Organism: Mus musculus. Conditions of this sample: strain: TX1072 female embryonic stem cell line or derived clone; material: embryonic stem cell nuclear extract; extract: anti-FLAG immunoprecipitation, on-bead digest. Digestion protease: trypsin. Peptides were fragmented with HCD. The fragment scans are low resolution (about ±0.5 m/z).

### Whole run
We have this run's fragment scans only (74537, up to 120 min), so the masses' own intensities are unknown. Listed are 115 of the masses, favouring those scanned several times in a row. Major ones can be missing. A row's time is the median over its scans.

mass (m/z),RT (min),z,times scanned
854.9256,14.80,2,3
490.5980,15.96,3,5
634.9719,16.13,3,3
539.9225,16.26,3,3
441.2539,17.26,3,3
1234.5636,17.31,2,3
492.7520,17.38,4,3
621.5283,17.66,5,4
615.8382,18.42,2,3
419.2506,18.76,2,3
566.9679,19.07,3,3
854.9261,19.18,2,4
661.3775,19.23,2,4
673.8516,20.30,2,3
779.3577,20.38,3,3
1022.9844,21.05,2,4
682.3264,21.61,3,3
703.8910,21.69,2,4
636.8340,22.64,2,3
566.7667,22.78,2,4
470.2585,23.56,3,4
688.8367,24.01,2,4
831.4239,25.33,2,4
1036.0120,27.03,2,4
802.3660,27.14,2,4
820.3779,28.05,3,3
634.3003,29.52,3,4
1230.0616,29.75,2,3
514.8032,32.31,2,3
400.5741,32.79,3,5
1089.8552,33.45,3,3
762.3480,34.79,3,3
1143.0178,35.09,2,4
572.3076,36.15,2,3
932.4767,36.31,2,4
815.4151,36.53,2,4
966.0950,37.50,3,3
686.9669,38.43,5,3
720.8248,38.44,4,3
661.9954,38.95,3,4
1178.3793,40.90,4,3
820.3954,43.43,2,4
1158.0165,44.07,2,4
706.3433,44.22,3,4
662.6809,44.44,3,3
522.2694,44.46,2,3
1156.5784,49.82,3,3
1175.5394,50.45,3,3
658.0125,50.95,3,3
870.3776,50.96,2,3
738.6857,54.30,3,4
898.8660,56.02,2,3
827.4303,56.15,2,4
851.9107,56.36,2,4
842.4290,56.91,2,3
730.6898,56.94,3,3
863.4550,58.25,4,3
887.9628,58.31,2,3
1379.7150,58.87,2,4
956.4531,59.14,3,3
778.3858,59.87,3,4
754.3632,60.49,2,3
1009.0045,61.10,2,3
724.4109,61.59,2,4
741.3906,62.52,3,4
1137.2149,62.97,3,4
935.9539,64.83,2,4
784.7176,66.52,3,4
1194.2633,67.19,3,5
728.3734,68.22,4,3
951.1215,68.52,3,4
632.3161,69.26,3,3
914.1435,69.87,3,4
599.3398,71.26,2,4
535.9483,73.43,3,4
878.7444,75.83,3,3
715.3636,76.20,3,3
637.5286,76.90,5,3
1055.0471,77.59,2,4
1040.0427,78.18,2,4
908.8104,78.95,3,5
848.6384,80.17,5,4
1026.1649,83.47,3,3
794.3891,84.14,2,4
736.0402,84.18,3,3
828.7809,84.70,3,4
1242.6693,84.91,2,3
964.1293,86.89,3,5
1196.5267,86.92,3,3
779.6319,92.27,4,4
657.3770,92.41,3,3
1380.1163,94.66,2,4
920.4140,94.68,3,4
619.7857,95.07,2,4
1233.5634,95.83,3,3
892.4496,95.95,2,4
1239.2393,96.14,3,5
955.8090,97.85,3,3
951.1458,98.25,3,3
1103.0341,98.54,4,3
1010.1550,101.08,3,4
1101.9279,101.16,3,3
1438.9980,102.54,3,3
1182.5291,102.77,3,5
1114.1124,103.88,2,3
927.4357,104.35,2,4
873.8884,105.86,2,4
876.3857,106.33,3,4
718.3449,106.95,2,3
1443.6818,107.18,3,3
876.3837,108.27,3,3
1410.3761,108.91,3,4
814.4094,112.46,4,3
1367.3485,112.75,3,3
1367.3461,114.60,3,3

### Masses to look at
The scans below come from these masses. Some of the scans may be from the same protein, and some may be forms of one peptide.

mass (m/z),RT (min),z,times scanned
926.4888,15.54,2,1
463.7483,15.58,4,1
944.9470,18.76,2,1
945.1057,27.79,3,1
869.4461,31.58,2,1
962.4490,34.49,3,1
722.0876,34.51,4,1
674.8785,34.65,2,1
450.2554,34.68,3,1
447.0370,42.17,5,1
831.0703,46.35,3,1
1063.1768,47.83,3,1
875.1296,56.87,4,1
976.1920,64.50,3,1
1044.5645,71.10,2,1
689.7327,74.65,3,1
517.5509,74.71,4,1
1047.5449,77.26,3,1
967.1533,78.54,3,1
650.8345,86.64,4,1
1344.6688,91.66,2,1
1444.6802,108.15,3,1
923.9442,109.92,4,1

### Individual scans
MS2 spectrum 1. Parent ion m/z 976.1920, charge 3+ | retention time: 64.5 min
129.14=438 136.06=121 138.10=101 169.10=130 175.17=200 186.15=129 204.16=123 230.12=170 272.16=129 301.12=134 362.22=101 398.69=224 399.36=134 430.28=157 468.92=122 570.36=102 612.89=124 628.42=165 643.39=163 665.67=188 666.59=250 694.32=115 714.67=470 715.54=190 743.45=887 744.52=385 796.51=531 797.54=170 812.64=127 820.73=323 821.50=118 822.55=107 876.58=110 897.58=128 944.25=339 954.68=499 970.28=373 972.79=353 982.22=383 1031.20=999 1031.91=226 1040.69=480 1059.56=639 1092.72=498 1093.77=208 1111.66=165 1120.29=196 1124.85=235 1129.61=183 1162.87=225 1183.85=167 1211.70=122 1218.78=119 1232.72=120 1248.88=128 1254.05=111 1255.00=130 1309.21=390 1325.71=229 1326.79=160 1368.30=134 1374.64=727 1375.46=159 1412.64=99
Ranking:
1. SSRGELIPISPSTEFGGSGIGTPPSVLKR [high, 90%]
Source protein: Myb-related protein B (Mybl2, P48972)
Peak annotations:
796.51	y7
897.58	y8
954.68	y9
1124.85	y11
1211.70	y12
944.25	y19++
1092.72	y22++
743.45	b7
1040.69	b10
612.89	b12++
175.17	y1 or b2
1325.71	b13 or y14
970.28	parent-H2O+++
744.52	b7 M+1
797.54	y7 M+1

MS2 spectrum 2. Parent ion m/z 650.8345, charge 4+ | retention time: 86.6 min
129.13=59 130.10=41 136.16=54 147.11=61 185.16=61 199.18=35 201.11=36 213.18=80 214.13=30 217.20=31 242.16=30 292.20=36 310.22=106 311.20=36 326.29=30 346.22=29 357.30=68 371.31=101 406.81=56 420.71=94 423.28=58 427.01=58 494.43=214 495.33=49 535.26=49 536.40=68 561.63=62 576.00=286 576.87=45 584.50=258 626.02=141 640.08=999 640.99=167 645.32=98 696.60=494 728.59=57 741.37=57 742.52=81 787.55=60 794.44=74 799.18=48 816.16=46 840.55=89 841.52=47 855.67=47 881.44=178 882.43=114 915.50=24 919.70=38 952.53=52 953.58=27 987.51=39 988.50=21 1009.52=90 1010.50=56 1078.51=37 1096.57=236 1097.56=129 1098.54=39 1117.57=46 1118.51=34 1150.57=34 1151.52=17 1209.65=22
Ranking:
1. GERNFHVFYQLLSGASEELLYK [very high, 99%]
Source protein: Unconventional myosin-Ib (Myo1b, P46735)
Peak annotations:
147.11	y1
310.22	y2
423.28	y3
536.40	y4
794.44	y6
881.44	y7
952.53	y8
1009.52	y9
1096.57	y10
1209.65	y11
741.37	b6
371.31	b6++
840.55	b7
420.71	b7++
987.51	b8
494.43	b8++
1150.57	b9
576.00	b9++
640.08	b10++
696.60	b11++
129.13	y1-H2O
292.20	y2-H2O
1078.51	y10-H2O
136.16	immonium Y
841.52	b7 M+1
882.43	y7 M+1
953.58	y8 M+1
988.50	b8 M+1
1010.50	y9 M+1
1097.56	y10 M+1
1151.52	b9 M+1

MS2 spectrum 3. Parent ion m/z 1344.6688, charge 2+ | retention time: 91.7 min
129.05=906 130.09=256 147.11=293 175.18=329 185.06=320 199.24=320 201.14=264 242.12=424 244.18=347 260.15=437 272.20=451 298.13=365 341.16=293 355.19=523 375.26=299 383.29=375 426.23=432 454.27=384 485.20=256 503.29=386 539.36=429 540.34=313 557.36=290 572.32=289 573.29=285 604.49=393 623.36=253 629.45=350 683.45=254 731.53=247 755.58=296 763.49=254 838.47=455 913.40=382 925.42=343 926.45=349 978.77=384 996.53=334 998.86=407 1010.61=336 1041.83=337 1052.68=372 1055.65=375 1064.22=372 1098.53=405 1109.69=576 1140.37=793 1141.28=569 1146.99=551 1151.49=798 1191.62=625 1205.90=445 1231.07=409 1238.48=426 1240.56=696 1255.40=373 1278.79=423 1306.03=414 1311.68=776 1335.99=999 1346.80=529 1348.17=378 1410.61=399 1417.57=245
Ranking:
1. SLALADDVDLQHVASVTDSFTGADLK [high, 90%]
Source protein: Peroxisomal ATPase PEX1 (Pex1, Q5BL07)
Peak annotations:
147.11	y1
260.15	y2
375.26	y3
503.29	y5
604.49	y6
838.47	y8
1240.56	y12
1311.68	y13
1410.61	y14
201.14	b2
272.20	b3
1278.79	b12
129.05	y1-H2O
242.12	y2-H2O
485.20	y5-H2O
244.18	a3
1335.99	parent-H2O++

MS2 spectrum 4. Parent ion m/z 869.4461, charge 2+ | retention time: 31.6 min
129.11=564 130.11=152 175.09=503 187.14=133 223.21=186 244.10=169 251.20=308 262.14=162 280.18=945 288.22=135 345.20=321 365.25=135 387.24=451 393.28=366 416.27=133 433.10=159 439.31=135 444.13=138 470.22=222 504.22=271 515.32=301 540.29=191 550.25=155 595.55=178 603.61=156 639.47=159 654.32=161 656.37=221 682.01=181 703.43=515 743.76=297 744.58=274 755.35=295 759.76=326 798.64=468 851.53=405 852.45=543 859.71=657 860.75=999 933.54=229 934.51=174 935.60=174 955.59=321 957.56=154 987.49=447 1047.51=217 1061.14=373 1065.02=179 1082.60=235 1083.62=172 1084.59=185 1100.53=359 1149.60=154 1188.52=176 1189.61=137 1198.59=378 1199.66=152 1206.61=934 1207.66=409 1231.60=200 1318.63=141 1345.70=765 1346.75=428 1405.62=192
Ranking:
1. AAHIFNESLVCHQIR [very high, 99%]
Source protein: Unconventional myosin-Ib (Myo1b, P46735)
Peak annotations:
175.09	y1
288.22	y2
416.27	y3
656.37	y5
755.35	y6
955.59	y8
1084.59	y9
1198.59	y10
1345.70	y11
798.64	y13++
280.18	b3
393.28	b4
540.29	b5
654.32	b6
1082.60	b10
262.14	b3-H2O
852.45	b8-H2O
365.25	a4
860.75	parent-H2O++
1083.62	b10 M+1
1199.66	y10 M+1
1346.75	y11 M+1

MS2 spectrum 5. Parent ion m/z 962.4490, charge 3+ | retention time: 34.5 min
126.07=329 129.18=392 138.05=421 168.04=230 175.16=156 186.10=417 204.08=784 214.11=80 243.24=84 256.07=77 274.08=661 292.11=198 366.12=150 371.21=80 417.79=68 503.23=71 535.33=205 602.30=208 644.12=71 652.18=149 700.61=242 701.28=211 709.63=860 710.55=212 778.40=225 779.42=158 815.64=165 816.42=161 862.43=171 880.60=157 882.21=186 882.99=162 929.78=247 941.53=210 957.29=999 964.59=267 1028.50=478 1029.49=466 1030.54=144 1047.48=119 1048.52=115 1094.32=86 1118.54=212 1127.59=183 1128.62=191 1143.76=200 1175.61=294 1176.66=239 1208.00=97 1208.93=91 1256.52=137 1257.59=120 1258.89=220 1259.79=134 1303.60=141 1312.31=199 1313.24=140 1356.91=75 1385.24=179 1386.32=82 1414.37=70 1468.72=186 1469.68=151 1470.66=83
Ranking:
1. AMRENPYANAGKNPDEVSYAGDNFVR [very high, 99%]
Source protein: Pre-mRNA-splicing factor SLU7 (Slu7, Q8BHJ9)
Peak annotations:
175.16	y1
274.08	y2
138.05	y2++
535.33	y4
778.40	y7
941.53	y8
1028.50	y9
1127.59	y10
1256.52	y11
1468.72	y13
1094.32	y20++
602.30	b5
862.43	b7
1047.48	b9
1175.61	b11
1303.60	b12
709.63	b13++
815.64	b15++
929.78	b17++
256.07	y2-H2O
1118.54	b10 or b21++
1176.66	b11 M+1
1257.59	y11 M+1
1469.68	y13 M+1

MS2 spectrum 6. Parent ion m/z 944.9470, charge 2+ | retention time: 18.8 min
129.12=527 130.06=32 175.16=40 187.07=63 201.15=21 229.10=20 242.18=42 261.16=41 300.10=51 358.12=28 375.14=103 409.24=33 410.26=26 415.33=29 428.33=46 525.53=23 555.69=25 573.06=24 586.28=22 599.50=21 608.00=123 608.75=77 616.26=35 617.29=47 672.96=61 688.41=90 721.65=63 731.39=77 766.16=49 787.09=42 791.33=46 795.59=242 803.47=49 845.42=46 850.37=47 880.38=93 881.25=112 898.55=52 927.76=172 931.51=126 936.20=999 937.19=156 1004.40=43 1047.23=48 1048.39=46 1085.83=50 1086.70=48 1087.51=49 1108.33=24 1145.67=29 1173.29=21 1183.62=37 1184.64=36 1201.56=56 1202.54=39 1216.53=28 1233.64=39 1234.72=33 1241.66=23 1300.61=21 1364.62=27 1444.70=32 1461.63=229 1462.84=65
Ranking:
1. EGIKPMWEDDANKNGGK [very high, 99%]
Source protein: Eukaryotic translation initiation factor 4E type 2 (Eif4e2, Q8BMB3)
Peak annotations:
261.16	y3
375.14	y4
617.29	y6
688.41	y7
803.47	y8
1233.64	y11
1364.62	y12
1461.63	y13
731.39	y13++
795.59	y14++
880.38	y16++
300.10	b3
428.33	b4
1201.56	b10
129.12	y1-H2O
358.12	y4-NH3
1216.53	y11-NH3
1444.70	y13-NH3
1183.62	b10-H2O
936.20	parent-H2O++
1202.54	b10 M+1
1234.72	y11 M+1

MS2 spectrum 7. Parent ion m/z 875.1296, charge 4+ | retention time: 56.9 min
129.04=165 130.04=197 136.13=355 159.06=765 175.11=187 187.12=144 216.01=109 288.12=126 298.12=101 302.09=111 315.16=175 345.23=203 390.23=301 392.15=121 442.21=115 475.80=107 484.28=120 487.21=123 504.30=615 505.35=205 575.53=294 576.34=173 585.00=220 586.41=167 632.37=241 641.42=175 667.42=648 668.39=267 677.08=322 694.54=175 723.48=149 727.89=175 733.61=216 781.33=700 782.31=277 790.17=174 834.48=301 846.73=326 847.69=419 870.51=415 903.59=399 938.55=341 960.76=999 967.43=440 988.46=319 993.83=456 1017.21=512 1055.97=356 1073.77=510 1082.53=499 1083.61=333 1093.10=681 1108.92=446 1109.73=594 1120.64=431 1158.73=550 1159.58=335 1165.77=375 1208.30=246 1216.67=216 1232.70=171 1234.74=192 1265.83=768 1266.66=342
Ranking:
1. GSSTWFLNHSNSGGGWHSNNGMVDWNYNGTGR via the M+1 peak [moderate, 80%]
2. GSSTWFLNHSNSGGGWHSNN(deam)GMVDWNYNGTGR [very low, 5%]
Source protein: Zinc finger protein 106 (Znf106, O88466)
Peak annotations, assuming the first:
175.11	y1
390.23	y4
504.30	y5
667.42	y6
781.33	y7
967.43	y8
484.28	y8++
1082.53	y9
993.83	y27+++
1093.10	b21++
1158.73	b22++
1208.30	b23++
1265.83	b24++
487.21	y5-NH3
315.16	b4-H2O or y3-H2O
870.51	parent-H2O++++
136.13	immonium Y
159.06	immonium W
505.35	y5 M+1
668.39	y6 M+1
782.31	y7 M+1
1083.61	y9 M+1

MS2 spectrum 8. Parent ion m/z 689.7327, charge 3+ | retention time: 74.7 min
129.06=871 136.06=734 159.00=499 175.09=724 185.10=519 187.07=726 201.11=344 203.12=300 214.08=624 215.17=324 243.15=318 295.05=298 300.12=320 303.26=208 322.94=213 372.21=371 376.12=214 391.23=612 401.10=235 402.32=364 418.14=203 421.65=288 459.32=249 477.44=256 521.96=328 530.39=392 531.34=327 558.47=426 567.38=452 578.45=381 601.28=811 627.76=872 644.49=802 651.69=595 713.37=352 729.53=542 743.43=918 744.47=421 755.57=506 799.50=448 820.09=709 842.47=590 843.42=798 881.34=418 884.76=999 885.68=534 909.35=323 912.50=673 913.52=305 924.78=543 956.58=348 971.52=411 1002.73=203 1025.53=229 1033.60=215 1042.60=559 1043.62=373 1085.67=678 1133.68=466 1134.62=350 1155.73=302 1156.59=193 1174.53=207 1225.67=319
Ranking:
1. DAIEEKIIIAEVVNKINR [very high, 99%]
Source protein: Unconventional myosin-Ib (Myo1b, P46735)
Peak annotations:
175.09	y1
402.32	y3
530.39	y4
644.49	y5
322.94	y5++
743.43	y6
842.47	y7
421.65	y7++
971.52	y8
1042.60	y9
521.96	y9++
1155.73	y10
578.45	y10++
755.57	y13++
820.09	y14++
884.76	y15++
651.69	y17+++
187.07	b2
300.12	b3
799.50	b7
912.50	b8
1225.67	b11
159.00	a2
1025.53	b9 or y9-NH3
744.47	y6 M+1
913.52	b8 M+1
1043.62	y9 M+1
1156.59	y10 M+1

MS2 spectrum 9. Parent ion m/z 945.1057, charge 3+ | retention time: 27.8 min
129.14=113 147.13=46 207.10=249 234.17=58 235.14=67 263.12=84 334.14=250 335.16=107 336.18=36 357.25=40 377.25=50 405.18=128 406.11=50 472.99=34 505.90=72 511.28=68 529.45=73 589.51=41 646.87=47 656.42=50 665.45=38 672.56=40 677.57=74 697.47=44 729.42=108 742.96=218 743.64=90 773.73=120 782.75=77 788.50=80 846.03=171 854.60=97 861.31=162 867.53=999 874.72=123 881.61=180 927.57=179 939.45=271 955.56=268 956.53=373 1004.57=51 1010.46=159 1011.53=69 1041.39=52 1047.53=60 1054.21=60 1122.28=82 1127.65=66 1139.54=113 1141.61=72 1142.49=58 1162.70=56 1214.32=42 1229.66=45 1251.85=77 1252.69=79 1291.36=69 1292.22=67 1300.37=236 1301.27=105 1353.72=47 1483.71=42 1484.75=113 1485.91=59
Ranking:
1. SFPSGDHSHLLNTSTLEGSHGSSYTSK [very high, 99%]
Source protein: Zinc finger protein 106 (Znf106, O88466)
Peak annotations:
147.13	y1
234.17	y2
729.42	y7
1010.46	y10
505.90	y10++
1139.54	y11
1252.69	y12
1353.72	y13
677.57	y13++
1122.28	y21++
1251.85	y24++
1300.37	y25++
235.14	b2
646.87	b12++
697.47	b13++
129.14	y1-H2O
1047.53	b10-H2O
207.10	a2
867.53	b25+++ or y25+++
939.45	parent-H2O+++
1011.53	y10 M+1

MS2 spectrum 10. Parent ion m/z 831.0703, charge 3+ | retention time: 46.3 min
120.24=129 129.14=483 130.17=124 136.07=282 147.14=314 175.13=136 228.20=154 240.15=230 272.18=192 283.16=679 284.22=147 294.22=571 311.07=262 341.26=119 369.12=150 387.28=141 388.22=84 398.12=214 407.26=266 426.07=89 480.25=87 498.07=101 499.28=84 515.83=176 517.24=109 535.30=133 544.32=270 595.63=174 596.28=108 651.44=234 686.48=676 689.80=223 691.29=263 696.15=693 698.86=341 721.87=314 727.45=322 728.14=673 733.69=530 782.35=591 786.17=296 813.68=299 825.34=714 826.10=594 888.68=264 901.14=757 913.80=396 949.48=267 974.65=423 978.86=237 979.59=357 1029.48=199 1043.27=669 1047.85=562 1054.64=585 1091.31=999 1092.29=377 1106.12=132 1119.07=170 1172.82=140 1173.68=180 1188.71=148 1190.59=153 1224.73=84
Ranking:
1. FYSHMVRPGDLTGHSDFHLFK [very high, 99%]
Source protein: Eukaryotic translation initiation factor 4E type 2 (Eif4e2, Q8BMB3)
Peak annotations:
147.14	y1
294.22	y2
407.26	y3
544.32	y4
691.29	y5
515.83	y8++
1188.71	y10
651.44	y11++
786.17	y14++
913.80	y16++
978.86	y17++
1047.85	y18++
698.86	y18+++
1091.31	y19++
1172.82	y20++
311.07	b2
398.12	b3
535.30	b4
1190.59	b10
901.14	b16++
974.65	b17++
1043.27	b18++
733.69	b19+++
129.14	y1-H2O
517.24	b4-H2O
283.16	a2
782.35	y20+++ or b20+++
825.34	parent-H2O+++
136.07	immonium Y

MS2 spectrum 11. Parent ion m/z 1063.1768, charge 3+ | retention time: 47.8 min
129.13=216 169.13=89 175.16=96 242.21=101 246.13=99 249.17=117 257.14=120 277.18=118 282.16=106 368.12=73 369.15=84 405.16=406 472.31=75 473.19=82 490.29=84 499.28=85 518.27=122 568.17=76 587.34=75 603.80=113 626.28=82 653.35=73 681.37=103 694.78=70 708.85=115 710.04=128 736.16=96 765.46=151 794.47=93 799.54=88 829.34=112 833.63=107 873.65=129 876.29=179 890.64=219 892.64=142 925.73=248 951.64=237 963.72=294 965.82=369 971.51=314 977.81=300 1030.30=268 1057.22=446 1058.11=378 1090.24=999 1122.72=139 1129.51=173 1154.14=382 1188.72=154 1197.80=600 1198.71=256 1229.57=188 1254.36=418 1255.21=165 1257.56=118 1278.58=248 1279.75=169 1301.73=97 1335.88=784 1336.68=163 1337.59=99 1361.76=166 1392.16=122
Ranking:
1. FEQIYLSKPTHWERDGAPSPMMPNEAR [very high, 99%]
Source protein: DNA-directed RNA polymerase II subunit RPB2 (Polr2b, Q8CFI7)
Peak annotations:
175.16	y1
246.13	y2
473.19	y8++
1129.51	y10
1257.56	y12
829.34	y15++
694.78	y18+++
1090.24	y19++
1154.14	y20++
1197.80	y21++
1254.36	y22++
1335.88	y23++
1392.16	y24++
971.51	y25+++
277.18	b2
405.16	b3
518.27	b4
681.37	b5
794.47	b6
965.82	b15++
1030.30	b17++
1301.73	b22++
472.31	y4-NH3
568.17	y5-H2O
1188.72	y21-H2O++
249.17	a2
490.29	a4
653.35	a5
1057.22	parent-H2O+++

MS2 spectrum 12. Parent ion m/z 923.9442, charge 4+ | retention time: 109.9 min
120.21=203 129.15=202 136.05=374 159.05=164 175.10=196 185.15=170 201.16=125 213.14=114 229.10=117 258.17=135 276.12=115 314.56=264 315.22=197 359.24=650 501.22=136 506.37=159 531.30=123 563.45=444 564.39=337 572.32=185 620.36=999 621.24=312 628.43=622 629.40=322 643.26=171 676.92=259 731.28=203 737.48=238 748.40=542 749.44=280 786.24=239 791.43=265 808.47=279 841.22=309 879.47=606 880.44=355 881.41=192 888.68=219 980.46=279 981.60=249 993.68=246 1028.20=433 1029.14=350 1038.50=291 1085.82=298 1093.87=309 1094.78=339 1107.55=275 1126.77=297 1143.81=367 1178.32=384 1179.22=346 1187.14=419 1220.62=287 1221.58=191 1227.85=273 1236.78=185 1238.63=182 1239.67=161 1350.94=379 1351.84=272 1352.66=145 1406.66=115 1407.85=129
Ranking:
1. MTSHHFEGAQILSQLQCSGMVSVLDLMQGGFPSR via the M+1 peak [very high, 98%]
Source protein: Unconventional myosin-VI (Myo6, Q64331)
Peak annotations:
175.10	y1
359.24	y3
506.37	y4
563.45	y5
620.36	y6
748.40	y7
879.47	y8
1107.55	y10
1220.62	y11
1406.66	y13
229.10	b4++
676.92	b12++
841.22	b15++
1093.87	b20++
1143.81	b21++
1187.14	b22++
1236.78	b23++
1350.94	b25++
980.46	b9-H2O
1178.32	b22-H2O++
120.21	immonium F
621.24	y6 M+1
749.44	y7 M+1
880.44	y8 M+1

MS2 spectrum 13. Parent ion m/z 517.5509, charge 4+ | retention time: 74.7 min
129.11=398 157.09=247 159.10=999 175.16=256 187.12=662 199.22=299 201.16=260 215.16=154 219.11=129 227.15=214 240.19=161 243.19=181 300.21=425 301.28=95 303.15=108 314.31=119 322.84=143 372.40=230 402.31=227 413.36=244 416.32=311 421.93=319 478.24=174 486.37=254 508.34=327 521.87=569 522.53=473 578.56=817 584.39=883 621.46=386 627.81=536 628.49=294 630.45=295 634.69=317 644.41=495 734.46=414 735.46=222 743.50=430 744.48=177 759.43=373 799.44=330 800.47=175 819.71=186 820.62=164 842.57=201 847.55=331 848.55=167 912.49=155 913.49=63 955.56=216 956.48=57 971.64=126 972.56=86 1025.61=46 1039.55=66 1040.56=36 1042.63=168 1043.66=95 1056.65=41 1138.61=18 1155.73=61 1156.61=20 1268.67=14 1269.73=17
The same neutral mass as scan 8, in a different charge state and at about the same time. The peaks in common include that scan's y6, y7, y7++, y8, y9, y9++, y10 and y10++.
Ranking:
1. DAIEEKIIIAEVVNKINR [very high, 99%]
Source protein: Unconventional myosin-Ib (Myo1b, P46735)
Peak annotations:
175.16	y1
402.31	y3
644.41	y5
322.84	y5++
743.50	y6
372.40	y6++
842.57	y7
421.93	y7++
971.64	y8
486.37	y8++
1042.63	y9
521.87	y9++
1155.73	y10
578.56	y10++
1268.67	y11
634.69	y11++
627.81	y16+++
187.12	b2
300.21	b3
215.16	b4++
799.44	b7
912.49	b8
1025.61	b9
157.09	y1-H2O
159.10	a2
744.48	y6 M+1
800.47	b7 M+1
913.49	b8 M+1
972.56	y8 M+1
1043.66	y9 M+1
1156.61	y10 M+1

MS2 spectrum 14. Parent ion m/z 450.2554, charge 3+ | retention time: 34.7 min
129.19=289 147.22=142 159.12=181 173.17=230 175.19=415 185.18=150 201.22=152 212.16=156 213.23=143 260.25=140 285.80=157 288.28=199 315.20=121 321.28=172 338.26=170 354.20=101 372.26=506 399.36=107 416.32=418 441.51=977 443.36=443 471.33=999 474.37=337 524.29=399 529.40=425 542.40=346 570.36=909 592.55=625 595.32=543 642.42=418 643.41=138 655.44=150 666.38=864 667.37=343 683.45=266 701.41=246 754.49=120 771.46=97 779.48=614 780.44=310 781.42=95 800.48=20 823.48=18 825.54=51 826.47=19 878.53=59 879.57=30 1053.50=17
Ranking:
1. RSQVVIAAWYR [very high, 99%]
Source protein: Unconventional myosin-Ib (Myo1b, P46735)
Peak annotations:
175.19	y1
338.26	y2
524.29	y3
595.32	y4
666.38	y5
779.48	y6
878.53	y7
372.26	b3
471.33	b4
570.36	b5
285.80	b5++
683.45	b6
754.49	b7
825.54	b8
321.28	y2-NH3
354.20	b3-H2O
129.19	a1
443.36	a4
159.12	immonium W
667.37	y5 M+1
780.44	y6 M+1
826.47	b8 M+1
879.57	y7 M+1

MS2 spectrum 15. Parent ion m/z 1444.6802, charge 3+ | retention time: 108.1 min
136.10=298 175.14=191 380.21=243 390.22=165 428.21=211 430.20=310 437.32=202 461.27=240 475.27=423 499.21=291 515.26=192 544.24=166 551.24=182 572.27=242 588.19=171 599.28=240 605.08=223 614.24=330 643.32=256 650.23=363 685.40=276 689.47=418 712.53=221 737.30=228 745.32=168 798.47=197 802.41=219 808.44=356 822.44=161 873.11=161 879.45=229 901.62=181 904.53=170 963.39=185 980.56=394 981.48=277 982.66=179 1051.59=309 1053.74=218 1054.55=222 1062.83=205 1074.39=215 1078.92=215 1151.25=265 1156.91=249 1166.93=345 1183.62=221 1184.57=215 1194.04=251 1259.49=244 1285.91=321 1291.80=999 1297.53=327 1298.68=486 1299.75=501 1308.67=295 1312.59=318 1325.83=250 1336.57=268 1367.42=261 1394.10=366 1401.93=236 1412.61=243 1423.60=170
Ranking: not identified

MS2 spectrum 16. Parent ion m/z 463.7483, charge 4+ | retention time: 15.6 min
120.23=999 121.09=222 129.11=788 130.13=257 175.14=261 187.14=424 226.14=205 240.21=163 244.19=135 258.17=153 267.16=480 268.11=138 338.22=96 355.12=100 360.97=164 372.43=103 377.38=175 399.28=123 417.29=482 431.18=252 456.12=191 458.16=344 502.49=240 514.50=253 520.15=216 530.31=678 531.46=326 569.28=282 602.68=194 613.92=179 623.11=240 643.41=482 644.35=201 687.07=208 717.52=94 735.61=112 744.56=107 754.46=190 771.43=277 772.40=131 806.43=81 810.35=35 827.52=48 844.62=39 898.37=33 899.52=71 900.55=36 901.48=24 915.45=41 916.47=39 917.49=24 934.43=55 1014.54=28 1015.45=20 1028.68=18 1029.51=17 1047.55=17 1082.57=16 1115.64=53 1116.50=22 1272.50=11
Ranking:
1. FFANKETDKQILQNR [very high, 99%]
Source protein: Unconventional myosin-VI (Myo6, Q64331)
Peak annotations:
175.14	y1
417.29	y3
530.31	y4
643.41	y5
771.43	y6
899.52	y7
1014.54	y8
1115.64	y9
623.11	y10++
687.07	y11++
520.15	y13+++
569.28	y14+++
399.28	y3-H2O
754.46	y6-NH3
613.92	y10-H2O++
267.16	a2
338.22	a3
120.23	immonium F
644.35	y5 M+1
772.40	y6 M+1
900.55	y7 M+1
1015.45	y8 M+1
1116.50	y9 M+1

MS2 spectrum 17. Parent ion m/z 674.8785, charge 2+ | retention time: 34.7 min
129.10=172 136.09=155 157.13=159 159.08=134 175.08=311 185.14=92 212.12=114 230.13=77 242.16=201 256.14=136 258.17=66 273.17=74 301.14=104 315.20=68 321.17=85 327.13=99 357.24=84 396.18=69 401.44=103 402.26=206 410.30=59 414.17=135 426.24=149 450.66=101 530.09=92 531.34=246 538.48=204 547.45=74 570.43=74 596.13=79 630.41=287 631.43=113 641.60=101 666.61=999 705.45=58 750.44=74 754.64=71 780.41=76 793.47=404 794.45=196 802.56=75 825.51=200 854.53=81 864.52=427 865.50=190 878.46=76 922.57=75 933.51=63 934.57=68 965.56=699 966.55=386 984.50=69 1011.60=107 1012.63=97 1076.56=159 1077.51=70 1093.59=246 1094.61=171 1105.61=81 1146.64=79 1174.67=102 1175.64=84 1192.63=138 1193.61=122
Same neutral mass as scan 14, at another charge and at about the same time. Recurring here: scan 14's b5, b7, b8, y1 and y7.
Ranking:
1. RSQVVIAAWYR [very high, 99%]
Source protein: Unconventional myosin-Ib (Myo1b, P46735)
Peak annotations:
175.08	y1
878.46	y7
1105.61	y9
1192.63	y10
570.43	b5
754.64	b7
825.51	b8
1011.60	b9
1174.67	b10
157.13	y1-H2O
321.17	y2-NH3
129.10	a1
1146.64	a10
136.09	immonium Y
159.08	immonium W
1175.64	b10 M+1
1193.61	y10 M+1

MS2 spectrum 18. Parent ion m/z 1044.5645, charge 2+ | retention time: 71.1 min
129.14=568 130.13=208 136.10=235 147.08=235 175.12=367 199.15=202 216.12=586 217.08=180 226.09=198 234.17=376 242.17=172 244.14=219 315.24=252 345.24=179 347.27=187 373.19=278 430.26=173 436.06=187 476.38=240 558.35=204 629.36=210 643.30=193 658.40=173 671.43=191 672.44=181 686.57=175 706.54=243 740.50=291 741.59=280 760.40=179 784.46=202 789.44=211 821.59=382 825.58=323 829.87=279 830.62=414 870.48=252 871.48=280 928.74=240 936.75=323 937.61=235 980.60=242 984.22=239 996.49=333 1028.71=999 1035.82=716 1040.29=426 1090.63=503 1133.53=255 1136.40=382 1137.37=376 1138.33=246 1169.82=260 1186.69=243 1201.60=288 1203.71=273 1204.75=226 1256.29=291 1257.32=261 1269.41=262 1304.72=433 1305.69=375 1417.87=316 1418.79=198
Ranking:
1. SQVDQLLTISLREEELSK [very high, 99%]
Source protein: Zinc finger protein 106 (Znf106, O88466)
Peak annotations:
147.08	y1
234.17	y2
347.27	y3
476.38	y4
1090.63	y9
1203.71	y10
1304.72	y11
1417.87	y12
216.12	b2
315.24	b3
430.26	b4
558.35	b5
671.43	b6
784.46	b7
871.48	b15++
129.14	y1-H2O
1186.69	y10-NH3
199.15	b2-NH3
980.60	b9-H2O
643.30	a6
1035.82	parent-H2O++
1204.75	y10 M+1
1305.69	y11 M+1
1418.79	y12 M+1

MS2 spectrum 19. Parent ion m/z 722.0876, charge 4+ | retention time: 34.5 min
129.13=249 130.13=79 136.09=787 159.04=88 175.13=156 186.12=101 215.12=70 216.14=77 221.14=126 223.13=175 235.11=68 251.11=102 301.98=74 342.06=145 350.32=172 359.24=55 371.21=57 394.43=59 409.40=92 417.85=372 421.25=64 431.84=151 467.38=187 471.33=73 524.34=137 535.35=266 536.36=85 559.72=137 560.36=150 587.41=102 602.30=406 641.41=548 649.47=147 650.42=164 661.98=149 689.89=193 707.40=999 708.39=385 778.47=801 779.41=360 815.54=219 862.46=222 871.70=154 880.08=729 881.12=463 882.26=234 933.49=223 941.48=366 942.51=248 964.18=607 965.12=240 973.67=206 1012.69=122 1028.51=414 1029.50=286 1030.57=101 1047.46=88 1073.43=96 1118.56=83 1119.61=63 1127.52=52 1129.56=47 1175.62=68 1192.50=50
The same neutral mass as scan 5, in a different charge state and at about the same time. Shared peaks include that scan's b11, b15++, y1, y4, y7, y8, y9 and y10.
Ranking:
1. AMRENPYANAGKNPDEVSYAGDNFVR [very high, 99%]
Source protein: Pre-mRNA-splicing factor SLU7 (Slu7, Q8BHJ9)
Peak annotations:
175.13	y1
421.25	y3
535.35	y4
650.42	y5
707.40	y6
778.47	y7
941.48	y8
1028.51	y9
1127.52	y10
1012.69	y19++
359.24	b3
602.30	b5
301.98	b5++
350.32	b6++
862.46	b7
431.84	b7++
933.49	b8
467.38	b8++
1047.46	b9
524.34	b9++
559.72	b10++
1175.62	b11
815.54	b15++
880.08	b16++
964.18	b18-H2O++
871.70	b24+++ or b16-NH3++
1118.56	b10 or b21++
136.09	immonium Y
536.36	y4 M+1
708.39	y6 M+1
779.41	y7 M+1
942.51	y8 M+1

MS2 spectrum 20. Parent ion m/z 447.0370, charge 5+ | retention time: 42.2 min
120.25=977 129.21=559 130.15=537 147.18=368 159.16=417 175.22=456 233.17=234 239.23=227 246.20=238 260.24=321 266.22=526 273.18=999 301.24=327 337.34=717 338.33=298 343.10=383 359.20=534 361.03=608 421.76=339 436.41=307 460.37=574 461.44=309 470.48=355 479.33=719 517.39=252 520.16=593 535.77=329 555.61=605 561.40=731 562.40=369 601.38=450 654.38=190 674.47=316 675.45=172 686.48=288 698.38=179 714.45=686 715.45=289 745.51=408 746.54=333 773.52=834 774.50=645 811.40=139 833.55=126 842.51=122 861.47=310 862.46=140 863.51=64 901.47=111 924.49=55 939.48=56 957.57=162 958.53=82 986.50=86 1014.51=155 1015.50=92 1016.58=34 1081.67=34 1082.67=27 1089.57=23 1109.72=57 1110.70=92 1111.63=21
Ranking:
1. NWPSRPYLFLDSTHKELK [very high, 99%]
Source protein: Unconventional myosin-Ib (Myo1b, P46735)
Peak annotations:
147.18	y1
260.24	y2
517.39	y4
654.38	y5
842.51	y7
421.76	y7++
957.57	y8
479.33	y8++
535.77	y9++
301.24	b2
901.47	b7
1014.51	b8
939.48	y8-H2O
686.48	b11-H2O++
273.18	a2
986.50	b16++ or a8
120.25	immonium F
159.16	immonium W
958.53	y8 M+1
1015.50	b8 M+1

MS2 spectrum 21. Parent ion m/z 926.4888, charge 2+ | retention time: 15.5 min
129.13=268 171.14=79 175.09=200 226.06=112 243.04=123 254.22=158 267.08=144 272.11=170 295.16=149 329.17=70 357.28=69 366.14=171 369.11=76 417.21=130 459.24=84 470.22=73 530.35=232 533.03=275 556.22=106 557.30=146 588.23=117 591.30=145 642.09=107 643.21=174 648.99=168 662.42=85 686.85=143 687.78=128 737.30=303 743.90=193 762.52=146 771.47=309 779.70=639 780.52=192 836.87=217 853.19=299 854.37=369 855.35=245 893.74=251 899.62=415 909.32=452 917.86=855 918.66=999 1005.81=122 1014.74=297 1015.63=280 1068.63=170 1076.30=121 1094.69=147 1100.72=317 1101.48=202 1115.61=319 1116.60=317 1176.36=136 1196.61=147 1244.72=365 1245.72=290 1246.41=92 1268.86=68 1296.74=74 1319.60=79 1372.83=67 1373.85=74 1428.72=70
The same neutral mass as scan 16, in a different charge state and at about the same time. Shared peaks include that scan's y1, y3, y4, y6, y7, y8, y9 and y11++.
Ranking:
1. FFANKETDKQILQNR [very high, 99%]
Source protein: Unconventional myosin-VI (Myo6, Q64331)
Peak annotations:
175.09	y1
417.21	y3
530.35	y4
771.47	y6
899.62	y7
1014.74	y8
1115.61	y9
1244.72	y10
1372.83	y11
686.85	y11++
743.90	y12++
779.70	y13++
853.19	y14++
295.16	b2
366.14	b3
737.30	b6
272.11	y2-NH3
591.30	b5-NH3
267.08	a2
917.86	parent-H2O++
1245.72	y10 M+1

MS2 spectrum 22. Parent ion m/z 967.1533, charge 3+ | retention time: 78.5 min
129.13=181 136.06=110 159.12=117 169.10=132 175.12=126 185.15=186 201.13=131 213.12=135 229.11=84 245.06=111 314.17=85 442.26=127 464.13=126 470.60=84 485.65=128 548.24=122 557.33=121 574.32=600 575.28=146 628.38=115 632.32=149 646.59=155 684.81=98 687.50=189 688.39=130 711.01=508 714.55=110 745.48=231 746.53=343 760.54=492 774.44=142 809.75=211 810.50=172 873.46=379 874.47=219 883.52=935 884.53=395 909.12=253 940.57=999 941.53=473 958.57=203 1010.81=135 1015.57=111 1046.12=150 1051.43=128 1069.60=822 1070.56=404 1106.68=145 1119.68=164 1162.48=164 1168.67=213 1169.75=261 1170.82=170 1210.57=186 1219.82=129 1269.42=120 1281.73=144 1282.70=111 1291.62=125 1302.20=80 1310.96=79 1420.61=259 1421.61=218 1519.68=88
Ranking:
1. (pyro)-QHQSPALQSTDDEVVLVEGPVLPQSSR [very high, 99%]
Source protein: NFATC2-interacting protein (Nfatc2ip, O09130)
Peak annotations:
175.12	y1
574.32	y5
687.50	y6
883.52	y8
442.26	y8++
940.57	y9
1069.60	y10
1168.67	y11
1281.73	y12
464.13	b4
632.32	b6
745.48	b7
873.46	b8
1291.62	b12
646.59	b12++
1420.61	b13
711.01	b13++
1519.68	b14
760.54	b14++
557.33	y5-NH3
1310.96	b25-H2O++
575.28	y5 M+1
874.47	b8 M+1
884.53	y8 M+1
941.53	y9 M+1
1070.56	y10 M+1
1282.70	y12 M+1
1421.61	b13 M+1

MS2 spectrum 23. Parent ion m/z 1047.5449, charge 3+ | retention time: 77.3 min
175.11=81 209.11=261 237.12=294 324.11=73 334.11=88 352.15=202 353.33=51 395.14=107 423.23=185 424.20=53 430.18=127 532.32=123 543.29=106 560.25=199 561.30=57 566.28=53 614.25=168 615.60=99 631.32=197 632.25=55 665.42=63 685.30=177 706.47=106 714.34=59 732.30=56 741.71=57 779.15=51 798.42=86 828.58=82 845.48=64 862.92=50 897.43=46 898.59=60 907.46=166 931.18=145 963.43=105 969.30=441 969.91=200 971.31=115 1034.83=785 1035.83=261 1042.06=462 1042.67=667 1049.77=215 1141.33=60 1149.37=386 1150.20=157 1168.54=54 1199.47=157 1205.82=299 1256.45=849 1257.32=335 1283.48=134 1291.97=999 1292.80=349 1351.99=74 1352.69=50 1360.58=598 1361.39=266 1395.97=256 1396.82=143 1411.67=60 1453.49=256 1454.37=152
Ranking: unassigned

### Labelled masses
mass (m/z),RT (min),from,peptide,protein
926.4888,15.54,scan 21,FFANKETDKQILQNR,Myo6
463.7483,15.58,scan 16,FFANKETDKQILQNR,Myo6
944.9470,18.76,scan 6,EGIKPMWEDDANKNGGK,Eif4e2
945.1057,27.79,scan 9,SFPSGDHSHLLNTSTLEGSHGSSYTSK,Znf106
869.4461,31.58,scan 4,AAHIFNESLVCHQIR,Myo1b
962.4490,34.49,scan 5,AMRENPYANAGKNPDEVSYAGDNFVR,Slu7
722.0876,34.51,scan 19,AMRENPYANAGKNPDEVSYAGDNFVR,Slu7
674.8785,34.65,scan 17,RSQVVIAAWYR,Myo1b
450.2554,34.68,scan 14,RSQVVIAAWYR,Myo1b
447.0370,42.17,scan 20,NWPSRPYLFLDSTHKELK,Myo1b
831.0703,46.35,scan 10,FYSHMVRPGDLTGHSDFHLFK,Eif4e2
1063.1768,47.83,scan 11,FEQIYLSKPTHWERDGAPSPMMPNEAR,Polr2b
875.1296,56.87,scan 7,GSSTWFLNHSNSGGGWHSNNGMVDWNYNGTGR via the M+1 peak (uncertain),Znf106
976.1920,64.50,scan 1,SSRGELIPISPSTEFGGSGIGTPPSVLKR,Mybl2
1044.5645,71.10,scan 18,SQVDQLLTISLREEELSK,Znf106
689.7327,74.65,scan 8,DAIEEKIIIAEVVNKINR,Myo1b
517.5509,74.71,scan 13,DAIEEKIIIAEVVNKINR,Myo1b
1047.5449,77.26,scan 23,unknown,-
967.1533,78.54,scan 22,(pyro)-QHQSPALQSTDDEVVLVEGPVLPQSSR,Nfatc2ip
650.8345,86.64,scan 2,GERNFHVFYQLLSGASEELLYK,Myo1b
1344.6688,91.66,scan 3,SLALADDVDLQHVASVTDSFTGADLK,Pex1
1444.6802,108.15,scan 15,unknown,-
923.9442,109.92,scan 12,MTSHHFEGAQILSQLQCSGMVSVLDLMQGGFPSR via the M+1 peak,Myo6

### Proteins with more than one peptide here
- Scans 2, 4, 8, 13, 14, 17 and 20: 5 peptides of Unconventional myosin-Ib (Myo1b, P46735). These scans cover residues 201-222, 603-617, 729-739, 869-886 and 952-969 of its 1107 residues.
- Scans 6 and 10: 2 peptides of Eukaryotic translation initiation factor 4E type 2 (Eif4e2, Q8BMB3). These scans cover residues 97-134 of its 245 residues.
- Scans 7, 9 and 18: 3 peptides of Zinc finger protein 106 (Znf106, O88466). These scans cover residues 192-223, 498-524 and 1063-1080 of its 1888 residues.
- Scans 12, 16 and 21: 2 peptides of Unconventional myosin-VI (Myo6, Q64331). These scans cover residues 281-295 and 675-708 of its 1262 residues.